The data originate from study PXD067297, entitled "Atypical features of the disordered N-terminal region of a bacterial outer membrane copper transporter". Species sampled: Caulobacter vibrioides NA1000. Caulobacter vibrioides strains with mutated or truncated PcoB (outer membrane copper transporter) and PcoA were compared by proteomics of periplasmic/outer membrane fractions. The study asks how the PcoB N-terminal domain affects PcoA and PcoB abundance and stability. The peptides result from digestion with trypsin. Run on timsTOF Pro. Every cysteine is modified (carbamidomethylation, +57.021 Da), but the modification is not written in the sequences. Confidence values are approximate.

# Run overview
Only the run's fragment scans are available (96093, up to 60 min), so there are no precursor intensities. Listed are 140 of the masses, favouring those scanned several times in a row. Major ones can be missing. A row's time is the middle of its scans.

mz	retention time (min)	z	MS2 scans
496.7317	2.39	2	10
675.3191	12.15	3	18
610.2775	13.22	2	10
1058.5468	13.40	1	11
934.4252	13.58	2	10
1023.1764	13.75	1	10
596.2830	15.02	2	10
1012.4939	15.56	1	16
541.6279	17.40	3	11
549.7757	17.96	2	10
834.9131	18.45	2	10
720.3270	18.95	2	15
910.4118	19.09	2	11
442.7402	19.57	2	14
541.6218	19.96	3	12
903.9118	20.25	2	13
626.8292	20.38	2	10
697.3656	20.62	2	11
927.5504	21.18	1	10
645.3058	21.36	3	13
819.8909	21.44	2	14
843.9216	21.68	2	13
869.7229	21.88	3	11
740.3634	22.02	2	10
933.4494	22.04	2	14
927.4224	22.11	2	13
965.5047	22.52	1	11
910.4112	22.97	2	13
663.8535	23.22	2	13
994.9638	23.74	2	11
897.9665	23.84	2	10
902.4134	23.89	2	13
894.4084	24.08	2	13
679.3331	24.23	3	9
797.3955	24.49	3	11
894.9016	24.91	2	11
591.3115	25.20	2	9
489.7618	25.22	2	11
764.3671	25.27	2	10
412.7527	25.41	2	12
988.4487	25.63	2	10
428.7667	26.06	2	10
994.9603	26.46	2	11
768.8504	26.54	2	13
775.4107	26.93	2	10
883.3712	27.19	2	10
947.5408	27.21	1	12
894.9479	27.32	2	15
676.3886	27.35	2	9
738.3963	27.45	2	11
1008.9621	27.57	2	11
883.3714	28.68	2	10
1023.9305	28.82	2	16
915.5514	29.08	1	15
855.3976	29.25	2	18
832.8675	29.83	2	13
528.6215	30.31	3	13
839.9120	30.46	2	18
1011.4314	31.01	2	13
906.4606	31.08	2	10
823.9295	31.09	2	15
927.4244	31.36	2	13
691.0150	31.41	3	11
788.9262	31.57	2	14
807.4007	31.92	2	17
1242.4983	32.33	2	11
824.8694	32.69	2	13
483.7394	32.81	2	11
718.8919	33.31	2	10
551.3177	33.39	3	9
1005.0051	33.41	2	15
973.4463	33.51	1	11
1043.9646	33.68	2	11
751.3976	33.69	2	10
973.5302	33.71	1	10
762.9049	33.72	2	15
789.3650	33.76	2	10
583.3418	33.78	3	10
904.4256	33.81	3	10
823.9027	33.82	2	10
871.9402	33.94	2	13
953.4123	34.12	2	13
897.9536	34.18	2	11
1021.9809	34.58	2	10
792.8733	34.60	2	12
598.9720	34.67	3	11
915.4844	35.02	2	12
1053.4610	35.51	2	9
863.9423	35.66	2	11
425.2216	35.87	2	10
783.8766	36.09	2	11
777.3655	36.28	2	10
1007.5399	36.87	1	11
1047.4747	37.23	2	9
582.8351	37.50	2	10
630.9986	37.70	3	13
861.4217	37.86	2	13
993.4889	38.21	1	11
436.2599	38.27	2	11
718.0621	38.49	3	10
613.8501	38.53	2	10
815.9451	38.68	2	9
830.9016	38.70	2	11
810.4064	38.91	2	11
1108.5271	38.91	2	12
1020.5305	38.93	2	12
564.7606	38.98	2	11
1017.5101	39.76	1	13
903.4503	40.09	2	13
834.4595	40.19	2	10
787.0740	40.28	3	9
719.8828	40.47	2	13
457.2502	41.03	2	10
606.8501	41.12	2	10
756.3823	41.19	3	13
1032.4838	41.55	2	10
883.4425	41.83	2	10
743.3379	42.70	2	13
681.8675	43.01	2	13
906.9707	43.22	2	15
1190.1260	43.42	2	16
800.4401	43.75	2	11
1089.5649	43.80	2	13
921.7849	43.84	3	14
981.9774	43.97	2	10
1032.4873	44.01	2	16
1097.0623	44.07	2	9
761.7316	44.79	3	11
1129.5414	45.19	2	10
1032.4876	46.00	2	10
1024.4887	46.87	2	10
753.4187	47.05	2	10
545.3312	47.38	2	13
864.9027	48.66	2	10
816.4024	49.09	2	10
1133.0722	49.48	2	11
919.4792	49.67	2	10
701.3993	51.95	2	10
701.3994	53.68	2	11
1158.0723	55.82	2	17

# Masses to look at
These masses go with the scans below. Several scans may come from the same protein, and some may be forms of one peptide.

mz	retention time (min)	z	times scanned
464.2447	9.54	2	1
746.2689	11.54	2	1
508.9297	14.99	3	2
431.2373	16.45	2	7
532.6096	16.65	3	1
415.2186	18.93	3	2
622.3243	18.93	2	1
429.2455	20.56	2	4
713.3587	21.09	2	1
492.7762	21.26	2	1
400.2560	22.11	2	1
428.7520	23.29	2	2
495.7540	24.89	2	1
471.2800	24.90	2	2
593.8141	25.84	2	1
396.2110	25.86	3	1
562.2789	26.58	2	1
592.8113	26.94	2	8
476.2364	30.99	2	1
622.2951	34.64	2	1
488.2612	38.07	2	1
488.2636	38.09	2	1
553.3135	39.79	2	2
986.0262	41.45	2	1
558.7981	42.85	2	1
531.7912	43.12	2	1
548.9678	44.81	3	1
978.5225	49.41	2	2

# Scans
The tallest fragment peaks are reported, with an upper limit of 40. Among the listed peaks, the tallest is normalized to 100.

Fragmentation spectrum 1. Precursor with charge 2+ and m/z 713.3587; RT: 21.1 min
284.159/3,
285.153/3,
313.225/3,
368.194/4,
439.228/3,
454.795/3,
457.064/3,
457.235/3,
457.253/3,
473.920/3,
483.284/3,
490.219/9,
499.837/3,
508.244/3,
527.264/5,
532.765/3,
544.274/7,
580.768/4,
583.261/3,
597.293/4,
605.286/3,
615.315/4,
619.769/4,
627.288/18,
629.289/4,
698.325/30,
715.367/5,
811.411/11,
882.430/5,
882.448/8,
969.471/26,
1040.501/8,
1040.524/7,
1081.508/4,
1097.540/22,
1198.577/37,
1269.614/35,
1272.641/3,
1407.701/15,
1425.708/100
Candidate sequences:
1) GVATGASALAHEADR | almost certain, 99%
Annotation: b5-H2O (368.194), b6-H2O (439.228), b6 (457.235), y4 (490.219), b7 (544.274), b8-H2O (597.293), b8 (615.315), y5 (627.288), y6 (698.325), y7 (811.411), y8 (882.448), y9 (969.471), y10 (1040.501), y11 (1097.540), y12 (1198.577), y13 (1269.614), precursor (1425.708)

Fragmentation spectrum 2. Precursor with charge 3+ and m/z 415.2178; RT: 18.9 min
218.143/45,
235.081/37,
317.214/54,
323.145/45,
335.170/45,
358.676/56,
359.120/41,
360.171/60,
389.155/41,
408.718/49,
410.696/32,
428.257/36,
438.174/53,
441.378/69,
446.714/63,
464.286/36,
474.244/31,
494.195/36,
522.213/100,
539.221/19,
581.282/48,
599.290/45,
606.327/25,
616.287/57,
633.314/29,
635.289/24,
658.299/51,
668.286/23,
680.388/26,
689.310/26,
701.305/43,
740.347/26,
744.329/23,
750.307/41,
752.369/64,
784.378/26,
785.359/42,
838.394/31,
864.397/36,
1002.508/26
Candidate sequences:
1) QIDAHNTFVAK | highly likely, 90%
Annotation: y3 (317.214), y7(2+) (408.718), y4 (464.286), y9 (1002.508)

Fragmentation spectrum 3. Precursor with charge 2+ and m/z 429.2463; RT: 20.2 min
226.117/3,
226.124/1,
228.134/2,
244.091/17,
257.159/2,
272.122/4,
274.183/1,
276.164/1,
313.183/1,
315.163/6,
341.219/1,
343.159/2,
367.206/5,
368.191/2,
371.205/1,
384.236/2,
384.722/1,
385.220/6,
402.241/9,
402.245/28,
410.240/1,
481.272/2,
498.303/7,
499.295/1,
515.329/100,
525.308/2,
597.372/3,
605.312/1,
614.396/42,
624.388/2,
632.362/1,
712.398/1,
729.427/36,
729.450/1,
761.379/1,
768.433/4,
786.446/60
Candidate sequences:
1) AGDVIQVR | almost certain, 99%
Annotation: int QV (228.134), b3 (244.091), y2-NH3 (257.159), int GDV (272.122), y2 (274.183), a4 (315.163), int VIQ (341.219), b4 (343.159), y3-H2O (384.236), y7-H2O(2+) (384.722), y3-NH3 (385.220), y3 (402.245), y4-NH3 (498.303), y4 (515.329), y5-NH3 (597.372), y5 (614.396), y6-NH3 (712.398), y6 (729.427), y7-H2O (768.433), y7 (786.446)

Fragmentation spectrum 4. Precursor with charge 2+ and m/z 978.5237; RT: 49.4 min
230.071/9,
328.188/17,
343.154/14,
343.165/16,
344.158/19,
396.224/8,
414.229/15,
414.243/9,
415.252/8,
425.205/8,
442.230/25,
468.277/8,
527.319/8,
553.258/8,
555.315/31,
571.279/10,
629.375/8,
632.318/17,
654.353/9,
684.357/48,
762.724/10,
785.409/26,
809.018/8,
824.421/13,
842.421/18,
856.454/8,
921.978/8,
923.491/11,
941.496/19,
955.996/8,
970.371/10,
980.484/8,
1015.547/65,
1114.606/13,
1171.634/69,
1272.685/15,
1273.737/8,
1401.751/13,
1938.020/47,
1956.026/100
Candidate sequences:
1) LNDVLETGVGNLVDADLAK | almost certain, 99%
Annotation: int DVL (328.188), b3 (343.165), b4-NH3 (425.205), b4 (442.230), a5 (527.319), b5 (555.315), y6 (632.318), b6 (684.357), b7 (785.409), b8-H2O (824.421), b8 (842.421), y17-NH3(2+) (856.454), y18(2+) (921.978), b9-H2O (923.491), b9 (941.496), y10 (1015.547), y11 (1114.606), y12 (1171.634), y13 (1272.685), precursor (1956.026)

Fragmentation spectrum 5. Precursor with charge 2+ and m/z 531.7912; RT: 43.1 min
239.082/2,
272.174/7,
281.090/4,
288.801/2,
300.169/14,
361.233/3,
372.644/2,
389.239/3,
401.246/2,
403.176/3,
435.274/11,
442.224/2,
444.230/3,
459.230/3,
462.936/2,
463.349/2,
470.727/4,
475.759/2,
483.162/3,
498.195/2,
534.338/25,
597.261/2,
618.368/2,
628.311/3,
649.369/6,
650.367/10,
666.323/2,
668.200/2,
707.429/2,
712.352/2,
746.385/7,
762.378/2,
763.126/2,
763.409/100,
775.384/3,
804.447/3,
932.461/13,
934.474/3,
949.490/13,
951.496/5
Candidate sequences:
1) LWNDVFIR | more likely than not, 65%
2) LWNDVFLR | less likely, 30%
Annotation, taking the likeliest candidate: a2 (272.174), b2 (300.169), y3 (435.274), y4 (534.338), b5 (628.311), y5 (649.369), y6-NH3 (746.385), y6 (763.409), b6 (775.384), y7-NH3 (932.461), y7 (949.490)

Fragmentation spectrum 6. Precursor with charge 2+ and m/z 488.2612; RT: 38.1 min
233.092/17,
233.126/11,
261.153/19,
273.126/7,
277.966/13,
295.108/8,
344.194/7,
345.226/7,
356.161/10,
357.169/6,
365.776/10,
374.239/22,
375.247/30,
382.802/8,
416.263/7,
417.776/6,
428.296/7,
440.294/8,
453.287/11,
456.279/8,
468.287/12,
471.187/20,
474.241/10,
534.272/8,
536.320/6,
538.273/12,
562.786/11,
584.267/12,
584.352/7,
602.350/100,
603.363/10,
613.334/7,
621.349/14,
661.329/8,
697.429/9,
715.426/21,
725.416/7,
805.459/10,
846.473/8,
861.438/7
Candidate sequences:
1) EMLDLIGGK | almost certain, 99%
Annotation: a2 (233.092), y3 (261.153), b3-H2O (356.161), y4 (374.239), b4-H2O (471.187), b5-H2O (584.267), y6 (602.350), y7-H2O (697.429), y7 (715.426), y8 (846.473)

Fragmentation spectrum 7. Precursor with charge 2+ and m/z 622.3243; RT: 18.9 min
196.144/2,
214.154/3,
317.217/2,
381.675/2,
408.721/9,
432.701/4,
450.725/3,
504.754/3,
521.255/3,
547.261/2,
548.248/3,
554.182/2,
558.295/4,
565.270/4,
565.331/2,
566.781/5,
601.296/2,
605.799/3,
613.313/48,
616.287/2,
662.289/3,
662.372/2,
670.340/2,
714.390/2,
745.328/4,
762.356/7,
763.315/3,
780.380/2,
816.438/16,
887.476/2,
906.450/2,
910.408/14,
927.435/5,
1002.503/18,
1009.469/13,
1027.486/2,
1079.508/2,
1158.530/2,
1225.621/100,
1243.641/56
Same neutral mass as scan 2, in a different charge state and at about the same time. Recurring here: that scan's y3, y7(2+) and y9.
Candidate sequences:
1) QIDAHNTFVAK | almost certain, 99%
Annotation: a2 (214.154), y3 (317.217), b7-H2O(2+) (381.675), y7(2+) (408.721), b9-H2O(2+) (504.754), b5-H2O (547.261), b5-NH3 (548.248), y10(2+) (558.295), b5 (565.270), y5 (565.331), precursor-H2O(2+) (613.313), b6-NH3 (662.289), b7-H2O (762.356), y7 (816.438), y8 (887.476), b8-NH3 (910.408), b8 (927.435), y9 (1002.503), b9-NH3 (1009.469), b10-H2O (1079.508), precursor (1243.641)

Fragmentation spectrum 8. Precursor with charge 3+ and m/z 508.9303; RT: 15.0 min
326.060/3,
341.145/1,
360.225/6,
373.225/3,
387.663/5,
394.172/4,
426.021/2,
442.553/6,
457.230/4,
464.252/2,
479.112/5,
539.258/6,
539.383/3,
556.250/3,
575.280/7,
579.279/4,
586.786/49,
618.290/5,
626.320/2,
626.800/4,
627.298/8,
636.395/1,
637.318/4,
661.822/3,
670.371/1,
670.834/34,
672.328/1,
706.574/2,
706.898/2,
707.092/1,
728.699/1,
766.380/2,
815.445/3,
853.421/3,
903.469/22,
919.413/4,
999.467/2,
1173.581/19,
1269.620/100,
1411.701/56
Candidate sequences:
1) IAAPPGDATRPTSDR | highly likely, 90%
Annotation: int PGDA (341.145), y5 (575.280), y11(2+) (586.786), y12-NH3(2+) (626.800), y13-H2O(2+) (661.822), y13(2+) (670.834), y8 (903.469), y12 (1269.620), y14 (1411.701)

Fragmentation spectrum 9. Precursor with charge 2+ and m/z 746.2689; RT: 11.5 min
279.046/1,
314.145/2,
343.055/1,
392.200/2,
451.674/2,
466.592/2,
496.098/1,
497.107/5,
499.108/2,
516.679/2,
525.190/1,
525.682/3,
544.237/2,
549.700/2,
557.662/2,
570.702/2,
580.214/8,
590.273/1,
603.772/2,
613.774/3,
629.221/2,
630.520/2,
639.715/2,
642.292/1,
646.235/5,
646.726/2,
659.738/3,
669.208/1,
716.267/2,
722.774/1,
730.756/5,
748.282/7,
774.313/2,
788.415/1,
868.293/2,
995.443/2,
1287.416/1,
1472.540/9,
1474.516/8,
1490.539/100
Candidate sequences: unidentified

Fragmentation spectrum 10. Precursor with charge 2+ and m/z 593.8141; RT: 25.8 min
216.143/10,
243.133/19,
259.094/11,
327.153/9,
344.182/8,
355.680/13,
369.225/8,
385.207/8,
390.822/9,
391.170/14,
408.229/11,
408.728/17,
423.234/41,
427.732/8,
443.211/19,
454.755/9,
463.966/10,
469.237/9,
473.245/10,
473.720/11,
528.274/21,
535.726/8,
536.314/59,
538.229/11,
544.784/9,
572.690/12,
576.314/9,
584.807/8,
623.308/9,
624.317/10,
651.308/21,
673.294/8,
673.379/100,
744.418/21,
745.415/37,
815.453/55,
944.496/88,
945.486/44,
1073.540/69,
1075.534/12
Candidate sequences:
1) LEEAAHIFTR | almost certain, 99%
Annotation: b2 (243.133), int EE (259.094), a3 (344.182), y7(2+) (408.229), y3 (423.234), b4 (443.211), y9-H2O(2+) (528.274), y4 (536.314), precursor-H2O(2+) (584.807), b6 (651.308), y5 (673.379), y6 (744.418), y7 (815.453), y8 (944.496), y9 (1073.540)

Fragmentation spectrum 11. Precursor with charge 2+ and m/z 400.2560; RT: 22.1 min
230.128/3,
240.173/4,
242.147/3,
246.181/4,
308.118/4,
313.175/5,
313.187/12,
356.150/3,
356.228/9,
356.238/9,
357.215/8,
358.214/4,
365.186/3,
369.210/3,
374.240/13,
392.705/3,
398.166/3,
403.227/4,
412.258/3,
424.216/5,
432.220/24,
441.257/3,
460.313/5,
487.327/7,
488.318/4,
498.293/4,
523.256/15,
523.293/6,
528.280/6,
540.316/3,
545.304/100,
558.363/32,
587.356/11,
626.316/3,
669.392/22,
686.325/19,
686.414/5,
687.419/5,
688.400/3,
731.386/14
Candidate sequences:
1) LQALQVK | almost certain, 99%
Annotation: b2 (242.147), y2 (246.181), b3 (313.187), y3-H2O (356.228), y3-NH3 (357.215), y3 (374.240), int ALQV (412.258), y4 (487.327), y5 (558.363), y6-NH3 (669.392), y6 (686.414)

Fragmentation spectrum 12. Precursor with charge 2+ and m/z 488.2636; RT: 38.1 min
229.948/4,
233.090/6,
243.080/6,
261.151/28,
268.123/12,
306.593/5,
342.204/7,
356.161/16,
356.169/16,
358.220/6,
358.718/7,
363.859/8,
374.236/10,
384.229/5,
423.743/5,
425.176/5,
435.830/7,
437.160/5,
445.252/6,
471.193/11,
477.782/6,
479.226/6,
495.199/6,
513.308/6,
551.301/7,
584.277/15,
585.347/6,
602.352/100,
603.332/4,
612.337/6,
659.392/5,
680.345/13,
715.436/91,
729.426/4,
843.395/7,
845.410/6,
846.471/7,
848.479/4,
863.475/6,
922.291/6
Same precursor as scan 6 and at about the same time. The peaks in common include scan 6's y3, y4, y6, y7 and y8.
Candidate sequences:
1) EMLDLIGGK | almost certain, 99%
Annotation: b2-H2O (243.080), y3 (261.151), int LDL (342.204), b3-H2O (356.161), y7(2+) (358.220), y4 (374.236), y8(2+) (423.743), b4-H2O (471.193), b5-H2O (584.277), y6 (602.352), y7 (715.436), y8 (846.471)

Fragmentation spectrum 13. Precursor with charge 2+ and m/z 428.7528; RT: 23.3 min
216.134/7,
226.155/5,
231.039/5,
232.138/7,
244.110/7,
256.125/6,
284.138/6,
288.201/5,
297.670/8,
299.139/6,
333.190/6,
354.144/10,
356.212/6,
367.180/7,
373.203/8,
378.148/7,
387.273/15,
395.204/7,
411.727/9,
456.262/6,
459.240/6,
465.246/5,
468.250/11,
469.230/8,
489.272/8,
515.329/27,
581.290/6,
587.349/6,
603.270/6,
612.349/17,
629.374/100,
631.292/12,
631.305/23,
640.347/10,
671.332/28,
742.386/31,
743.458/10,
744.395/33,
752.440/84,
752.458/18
Candidate sequences:
1) NLNQVLR | almost certain, 98%
Annotation: y2 (288.201), y3 (387.273), y4 (515.329), y5-NH3 (612.349), y5 (629.374)

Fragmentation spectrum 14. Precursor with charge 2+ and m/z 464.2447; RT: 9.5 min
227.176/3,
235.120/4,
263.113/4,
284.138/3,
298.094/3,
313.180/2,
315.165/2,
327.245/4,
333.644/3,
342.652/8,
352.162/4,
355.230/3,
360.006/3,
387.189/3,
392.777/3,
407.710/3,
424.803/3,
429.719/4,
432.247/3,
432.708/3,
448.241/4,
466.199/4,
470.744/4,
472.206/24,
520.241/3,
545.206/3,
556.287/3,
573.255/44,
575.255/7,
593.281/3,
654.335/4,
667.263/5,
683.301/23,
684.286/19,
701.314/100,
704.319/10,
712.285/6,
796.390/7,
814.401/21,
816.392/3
Candidate sequences:
1) LIQTCHR | almost certain, 99%
Annotation: b2 (227.176), int CH (298.094), a3 (327.245), y5-NH3(2+) (342.652), b3 (355.230), y6(2+) (407.710), y3 (472.206), y4 (573.255), y5-H2O (683.301), y5-NH3 (684.286), y5 (701.314), y6-H2O (796.390), y6 (814.401)

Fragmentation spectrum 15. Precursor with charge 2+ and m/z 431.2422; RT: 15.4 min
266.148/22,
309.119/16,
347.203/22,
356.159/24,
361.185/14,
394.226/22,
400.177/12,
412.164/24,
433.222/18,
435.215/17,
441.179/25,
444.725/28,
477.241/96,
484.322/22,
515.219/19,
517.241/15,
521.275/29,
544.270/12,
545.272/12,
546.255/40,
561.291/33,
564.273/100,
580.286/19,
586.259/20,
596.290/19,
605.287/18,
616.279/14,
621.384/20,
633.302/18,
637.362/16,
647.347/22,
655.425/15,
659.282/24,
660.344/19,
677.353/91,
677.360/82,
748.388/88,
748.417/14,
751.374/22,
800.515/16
Candidate sequences:
1) LALSSQSR | almost certain, 98%
Annotation: y4 (477.241), y5-H2O (546.255), y5 (564.273), y6-NH3 (660.344), y6 (677.360), y7 (748.388)

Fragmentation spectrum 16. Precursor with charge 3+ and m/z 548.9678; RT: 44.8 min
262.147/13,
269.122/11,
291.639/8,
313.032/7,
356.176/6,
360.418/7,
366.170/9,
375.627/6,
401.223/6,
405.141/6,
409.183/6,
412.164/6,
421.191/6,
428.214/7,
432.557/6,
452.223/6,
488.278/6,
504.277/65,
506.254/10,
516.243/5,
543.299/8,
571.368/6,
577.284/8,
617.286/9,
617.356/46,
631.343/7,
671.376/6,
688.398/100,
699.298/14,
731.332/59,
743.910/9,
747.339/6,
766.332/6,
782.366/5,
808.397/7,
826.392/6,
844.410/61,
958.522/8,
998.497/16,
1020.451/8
Candidate sequences:
1) KGNTSENLIALLESR | almost certain, 99%
Annotation: y2 (262.147), b7(2+) (366.170), y4 (504.277), b10-NH3(2+) (506.254), precursor-NH3(3+) (543.299), b6 (617.286), y5 (617.356), y6-NH3 (671.376), y6 (688.398), b7 (731.332), b8-H2O (826.392), b8 (844.410)

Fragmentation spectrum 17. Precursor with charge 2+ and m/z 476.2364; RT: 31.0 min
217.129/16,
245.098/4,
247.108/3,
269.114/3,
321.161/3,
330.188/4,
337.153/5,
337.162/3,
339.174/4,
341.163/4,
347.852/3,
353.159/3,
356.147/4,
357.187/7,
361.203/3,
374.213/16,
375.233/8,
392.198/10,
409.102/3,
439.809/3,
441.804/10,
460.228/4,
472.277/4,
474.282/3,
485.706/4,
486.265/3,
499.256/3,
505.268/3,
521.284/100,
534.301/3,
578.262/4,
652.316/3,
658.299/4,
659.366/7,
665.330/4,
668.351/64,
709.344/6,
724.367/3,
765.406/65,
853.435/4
Candidate sequences:
1) DAPFFAQR | almost certain, 99%
Annotation: y3-NH3 (357.187), y3 (374.213), int PFF (392.198), y4 (521.284), b5 (578.262), y5 (668.351), y6 (765.406)

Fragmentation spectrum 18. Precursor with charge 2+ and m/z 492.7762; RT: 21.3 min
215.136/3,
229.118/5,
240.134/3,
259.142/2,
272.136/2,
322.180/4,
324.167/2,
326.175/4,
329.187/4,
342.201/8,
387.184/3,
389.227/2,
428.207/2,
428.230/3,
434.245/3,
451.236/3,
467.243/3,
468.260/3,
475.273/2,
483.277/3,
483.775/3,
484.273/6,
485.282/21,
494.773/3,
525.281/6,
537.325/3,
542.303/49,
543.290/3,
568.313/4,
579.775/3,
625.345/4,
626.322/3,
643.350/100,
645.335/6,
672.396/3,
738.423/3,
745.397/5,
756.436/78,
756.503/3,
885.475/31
Candidate sequences:
1) VEITGPVNR | almost certain, 99%
Annotation: int IT (215.136), b2 (229.118), y2-NH3 (272.136), y6(2+) (322.180), b3 (342.201), y4-NH3 (468.260), precursor-H2O(2+) (483.775), y4 (485.282), y5-NH3 (525.281), y5 (542.303), y6-H2O (625.345), y6-NH3 (626.322), y6 (643.350), y7-H2O (738.423), y7 (756.436), y8 (885.475)

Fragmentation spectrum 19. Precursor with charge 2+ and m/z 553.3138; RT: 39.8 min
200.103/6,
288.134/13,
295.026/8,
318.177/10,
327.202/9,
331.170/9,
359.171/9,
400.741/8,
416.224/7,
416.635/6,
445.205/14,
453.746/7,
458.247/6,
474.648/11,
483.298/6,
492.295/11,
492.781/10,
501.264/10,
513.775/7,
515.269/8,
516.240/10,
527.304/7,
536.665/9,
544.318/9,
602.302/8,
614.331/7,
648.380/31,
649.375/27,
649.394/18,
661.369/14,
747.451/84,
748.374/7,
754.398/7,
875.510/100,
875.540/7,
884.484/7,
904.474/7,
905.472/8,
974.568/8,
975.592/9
Candidate sequences:
1) MVGAVGVFAVR | almost certain, 99%
Annotation: b3 (288.134), int VGAV (327.202), b4 (359.171), b5 (458.247), y4 (492.295), b6 (515.269), precursor-H2O(2+) (544.318), b7 (614.331), y6 (648.380), y7 (747.451), y9 (875.510), y10 (974.568)

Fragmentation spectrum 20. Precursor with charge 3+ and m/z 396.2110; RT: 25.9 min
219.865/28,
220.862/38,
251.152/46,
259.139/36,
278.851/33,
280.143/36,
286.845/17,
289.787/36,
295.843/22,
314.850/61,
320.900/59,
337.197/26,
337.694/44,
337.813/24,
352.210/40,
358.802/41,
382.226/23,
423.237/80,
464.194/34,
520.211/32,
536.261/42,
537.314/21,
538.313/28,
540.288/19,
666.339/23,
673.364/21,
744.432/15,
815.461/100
Candidate sequences:
1) LEEAAHIFTR | highly likely, 85%
2) another sequence or form | less likely, 15%
Annotation: y2-NH3 (259.139), int AAH (280.143), y5(2+) (337.197), y3 (423.237), y7 (815.461)

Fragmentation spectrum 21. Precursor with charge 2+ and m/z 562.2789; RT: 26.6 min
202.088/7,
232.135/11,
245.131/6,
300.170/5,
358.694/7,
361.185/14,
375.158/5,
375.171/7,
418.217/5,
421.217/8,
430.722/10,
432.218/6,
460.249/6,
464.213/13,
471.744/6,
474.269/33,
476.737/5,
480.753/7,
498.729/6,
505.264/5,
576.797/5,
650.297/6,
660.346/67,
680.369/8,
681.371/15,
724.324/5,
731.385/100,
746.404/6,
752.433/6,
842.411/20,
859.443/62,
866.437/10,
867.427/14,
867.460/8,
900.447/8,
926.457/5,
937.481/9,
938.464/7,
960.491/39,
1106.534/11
Candidate sequences:
1) YTQAWIEGR | more likely than not, 65%
2) YTQAWLEGR | less likely, 30%
Annotation, taking the likeliest candidate: int WI (300.170), y3 (361.185), b3-H2O (375.171), y7-H2O(2+) (421.217), b4 (464.213), y8-H2O(2+) (471.744), y4 (474.269), y8(2+) (480.753), b5 (650.297), y5 (660.346), y6 (731.385), y7-NH3 (842.411), y7 (859.443), y8 (960.491)

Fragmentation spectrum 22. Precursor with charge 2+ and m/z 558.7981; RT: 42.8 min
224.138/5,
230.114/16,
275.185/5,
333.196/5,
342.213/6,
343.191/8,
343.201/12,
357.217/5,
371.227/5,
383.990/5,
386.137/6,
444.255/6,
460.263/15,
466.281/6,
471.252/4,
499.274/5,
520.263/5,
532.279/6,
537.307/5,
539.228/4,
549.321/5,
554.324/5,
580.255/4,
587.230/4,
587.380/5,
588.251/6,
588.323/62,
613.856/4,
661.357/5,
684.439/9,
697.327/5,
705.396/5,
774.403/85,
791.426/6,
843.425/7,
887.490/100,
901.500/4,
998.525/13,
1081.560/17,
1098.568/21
Candidate sequences:
1) TQLWQWVR | almost certain, 98%
Annotation: b2 (230.114), b3 (343.201), y6(2+) (444.255), y3 (460.263), y4 (588.323), y5 (774.403), b6 (843.425), y6 (887.490), y7-NH3 (998.525)

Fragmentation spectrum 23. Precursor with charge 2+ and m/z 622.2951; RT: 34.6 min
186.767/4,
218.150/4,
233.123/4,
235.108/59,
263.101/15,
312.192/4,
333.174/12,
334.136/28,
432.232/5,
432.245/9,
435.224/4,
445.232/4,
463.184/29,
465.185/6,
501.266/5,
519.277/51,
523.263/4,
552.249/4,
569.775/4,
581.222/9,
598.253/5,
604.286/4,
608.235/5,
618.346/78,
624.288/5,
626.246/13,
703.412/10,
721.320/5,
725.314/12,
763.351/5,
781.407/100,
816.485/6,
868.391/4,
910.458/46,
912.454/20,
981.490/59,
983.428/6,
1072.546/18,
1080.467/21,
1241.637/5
Candidate sequences:
1) DFAEYVSVDAK | almost certain, 99%
Annotation: y2 (218.150), a2 (235.108), b2 (263.101), y3 (333.174), b3 (334.136), y4 (432.245), b4 (463.184), y5-H2O (501.266), y5 (519.277), a5 (598.253), b5-H2O (608.235), y6 (618.346), b5 (626.246), b6 (725.314), y7 (781.407), y8 (910.458), y9 (981.490)

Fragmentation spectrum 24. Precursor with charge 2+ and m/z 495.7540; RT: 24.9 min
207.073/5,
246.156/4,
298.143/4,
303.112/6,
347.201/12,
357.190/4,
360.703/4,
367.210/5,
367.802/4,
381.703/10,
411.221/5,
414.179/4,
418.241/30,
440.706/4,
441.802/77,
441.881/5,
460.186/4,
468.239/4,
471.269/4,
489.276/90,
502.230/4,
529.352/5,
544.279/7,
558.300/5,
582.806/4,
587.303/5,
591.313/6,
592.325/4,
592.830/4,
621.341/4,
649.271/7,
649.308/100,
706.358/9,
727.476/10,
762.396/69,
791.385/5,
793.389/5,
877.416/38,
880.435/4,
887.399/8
Candidate sequences:
1) LDLCAATAR | almost certain, 99%
Annotation: y2 (246.156), int CAA (303.112), y3 (347.201), y7(2+) (381.703), y4 (418.241), int DLCA (460.186), y5-H2O (471.269), y5 (489.276), b4 (502.230), y6 (649.308), y7 (762.396), y8 (877.416)

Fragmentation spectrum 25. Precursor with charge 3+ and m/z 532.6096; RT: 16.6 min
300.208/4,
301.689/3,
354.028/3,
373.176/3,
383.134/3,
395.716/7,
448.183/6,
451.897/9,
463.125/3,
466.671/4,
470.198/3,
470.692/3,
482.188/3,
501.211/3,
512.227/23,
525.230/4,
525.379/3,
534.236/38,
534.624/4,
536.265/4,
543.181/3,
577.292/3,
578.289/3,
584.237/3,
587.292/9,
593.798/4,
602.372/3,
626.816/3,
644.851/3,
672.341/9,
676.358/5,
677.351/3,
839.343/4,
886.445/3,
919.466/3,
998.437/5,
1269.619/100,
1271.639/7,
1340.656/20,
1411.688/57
Candidate sequences:
1) AIAAPPGDATRPTSDR | about even, 60%
2) another sequence or form | about even, 40%
Annotation: y8-NH3 (886.445), y12 (1269.619), y13 (1340.656), y14 (1411.688)

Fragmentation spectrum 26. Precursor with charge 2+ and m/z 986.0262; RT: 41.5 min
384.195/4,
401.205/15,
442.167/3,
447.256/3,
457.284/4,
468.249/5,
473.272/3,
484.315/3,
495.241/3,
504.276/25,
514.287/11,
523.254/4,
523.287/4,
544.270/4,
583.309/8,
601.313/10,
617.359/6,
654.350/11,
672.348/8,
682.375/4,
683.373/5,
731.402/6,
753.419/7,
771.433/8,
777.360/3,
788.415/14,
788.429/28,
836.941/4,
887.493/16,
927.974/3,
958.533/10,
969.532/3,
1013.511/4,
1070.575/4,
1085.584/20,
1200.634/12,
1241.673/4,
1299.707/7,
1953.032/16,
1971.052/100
Candidate sequences:
1) LDATLSAVNQAVGNIGTQAK | almost certain, 99%
Annotation: b4 (401.205), y4 (447.256), y5 (504.276), b5 (514.287), b6-H2O (583.309), b6 (601.313), y6 (617.359), b7-H2O (654.350), b7 (672.348), y7 (731.402), b8-H2O (753.419), b8 (771.433), y8 (788.429), y9 (887.493), y10 (958.533), b10 (1013.511), y12 (1200.634), y13 (1299.707), precursor (1971.052)

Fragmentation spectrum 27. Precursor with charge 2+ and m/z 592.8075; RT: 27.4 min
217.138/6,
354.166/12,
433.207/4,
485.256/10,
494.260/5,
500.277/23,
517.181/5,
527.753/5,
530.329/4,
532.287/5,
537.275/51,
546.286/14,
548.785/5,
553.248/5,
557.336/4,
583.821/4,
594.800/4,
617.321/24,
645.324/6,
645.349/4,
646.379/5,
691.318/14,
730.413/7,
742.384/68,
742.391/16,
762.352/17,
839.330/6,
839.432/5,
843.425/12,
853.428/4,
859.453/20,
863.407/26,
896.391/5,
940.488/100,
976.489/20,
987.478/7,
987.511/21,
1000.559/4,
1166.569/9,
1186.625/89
Candidate sequences:
1) LMPTPNQLDR | highly likely, 90%
Annotation: a2 (217.138), y9-NH3(2+) (527.753), y5 (645.324), y6 (742.384), y7 (843.425), y8 (940.488)

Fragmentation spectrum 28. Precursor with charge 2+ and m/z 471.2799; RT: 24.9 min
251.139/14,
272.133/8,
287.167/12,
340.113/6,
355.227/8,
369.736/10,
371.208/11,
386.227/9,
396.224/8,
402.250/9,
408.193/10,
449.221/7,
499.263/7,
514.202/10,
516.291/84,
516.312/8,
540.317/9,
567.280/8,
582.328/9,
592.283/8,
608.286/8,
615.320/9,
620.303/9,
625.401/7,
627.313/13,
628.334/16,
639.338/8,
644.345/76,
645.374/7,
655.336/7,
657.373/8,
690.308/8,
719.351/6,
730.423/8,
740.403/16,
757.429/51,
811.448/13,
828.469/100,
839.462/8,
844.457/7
Candidate sequences:
1) IALQNLNR | almost certain, 99%
Annotation: y2-NH3 (272.133), y3 (402.250), y4-NH3 (499.263), y4 (516.291), b5 (540.317), y5-NH3 (627.313), y5 (644.345), y6-NH3 (740.403), y6 (757.429), y7-NH3 (811.448), y7 (828.469)

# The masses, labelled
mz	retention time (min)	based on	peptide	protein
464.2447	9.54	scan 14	LIQTCHR	Malate synthase (A0A0H3C7J5)
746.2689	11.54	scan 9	unassigned	-
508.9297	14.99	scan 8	IAAPPGDATRPTSDR	Methyltransferase (A0A0H3C429)
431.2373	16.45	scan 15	LALSSQSR	ppc
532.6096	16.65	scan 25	AIAAPPGDATRPTSDR (uncertain)	Methyltransferase (A0A0H3C429), if the peptide is right
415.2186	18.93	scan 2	QIDAHNTFVAK	fljJ
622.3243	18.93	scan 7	QIDAHNTFVAK	fljJ
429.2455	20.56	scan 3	AGDVIQVR	rpsD
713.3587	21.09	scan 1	GVATGASALAHEADR	ppc
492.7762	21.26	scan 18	VEITGPVNR	Malate synthase (A0A0H3C7J5)
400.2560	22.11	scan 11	LQALQVK	fljJ
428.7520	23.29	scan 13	NLNQVLR	fljJ
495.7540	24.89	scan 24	LDLCAATAR	AraC-family transcriptional regulator (A0A0H3CCK2)
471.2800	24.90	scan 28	IALQNLNR	fljJ
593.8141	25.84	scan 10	LEEAAHIFTR	Malate synthase (A0A0H3C7J5)
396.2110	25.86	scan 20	LEEAAHIFTR	Malate synthase (A0A0H3C7J5)
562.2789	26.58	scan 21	YTQAWIEGR (I or L uncertain)	Malate synthase (A0A0H3C7J5)
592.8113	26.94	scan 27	LMPTPNQLDR	Malate synthase (A0A0H3C7J5)
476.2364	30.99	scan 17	DAPFFAQR	AraC-family transcriptional regulator (A0A0H3CCK2)
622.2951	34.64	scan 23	DFAEYVSVDAK	rpsD
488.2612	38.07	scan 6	EMLDLIGGK	MarR-family transcriptional regulator (A0A0H3C8H9)
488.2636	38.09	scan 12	EMLDLIGGK	MarR-family transcriptional regulator (A0A0H3C8H9)
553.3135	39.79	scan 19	MVGAVGVFAVR	Organic solvent resistance transport system permease (A0A0H3CEF2)
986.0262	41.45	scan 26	LDATLSAVNQAVGNIGTQAK	fljJ
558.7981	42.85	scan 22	TQLWQWVR	Malate synthase (A0A0H3C7J5)
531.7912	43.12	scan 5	LWNDVFIR (I or L uncertain)	Malate synthase (A0A0H3C7J5)
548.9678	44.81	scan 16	KGNTSENLIALLESR	rpsD
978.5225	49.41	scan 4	LNDVLETGVGNLVDADLAK	fljJ

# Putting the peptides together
- Scans 1 and 15: 2 peptides of Phosphoenolpyruvate carboxylase (ppc, Q9A871). These scans cover residues 273-280 and 588-602 of its 909 residues.
- Scans 2, 4, 7, 11, 13, 26 and 28: 6 peptides of Flagellin FljJ (fljJ, P02969). These scans cover residues 13-20, 120-126, 191-240 and 245-251 of its 276 residues.
- Scans 3, 16 and 23: 3 peptides of Small ribosomal subunit protein uS4 (rpsD, B8H053). These scans cover residues 81-95, 137-144 and 163-173 of its 205 residues.
- Scans 5, 10, 14, 18, 20, 21, 22 and 27: 7 peptides of Malate synthase (CCNA_01843, A0A0H3C7J5). These scans cover residues 90-98, 223-230, 314-320, 382-391, 426-434, 454-461 and 497-506 of its 525 residues.
- Scans 17 and 24: 2 peptides of AraC-family transcriptional regulator (CCNA_02611, A0A0H3CCK2). These scans cover residues 206-214 and 265-272 of its 296 residues.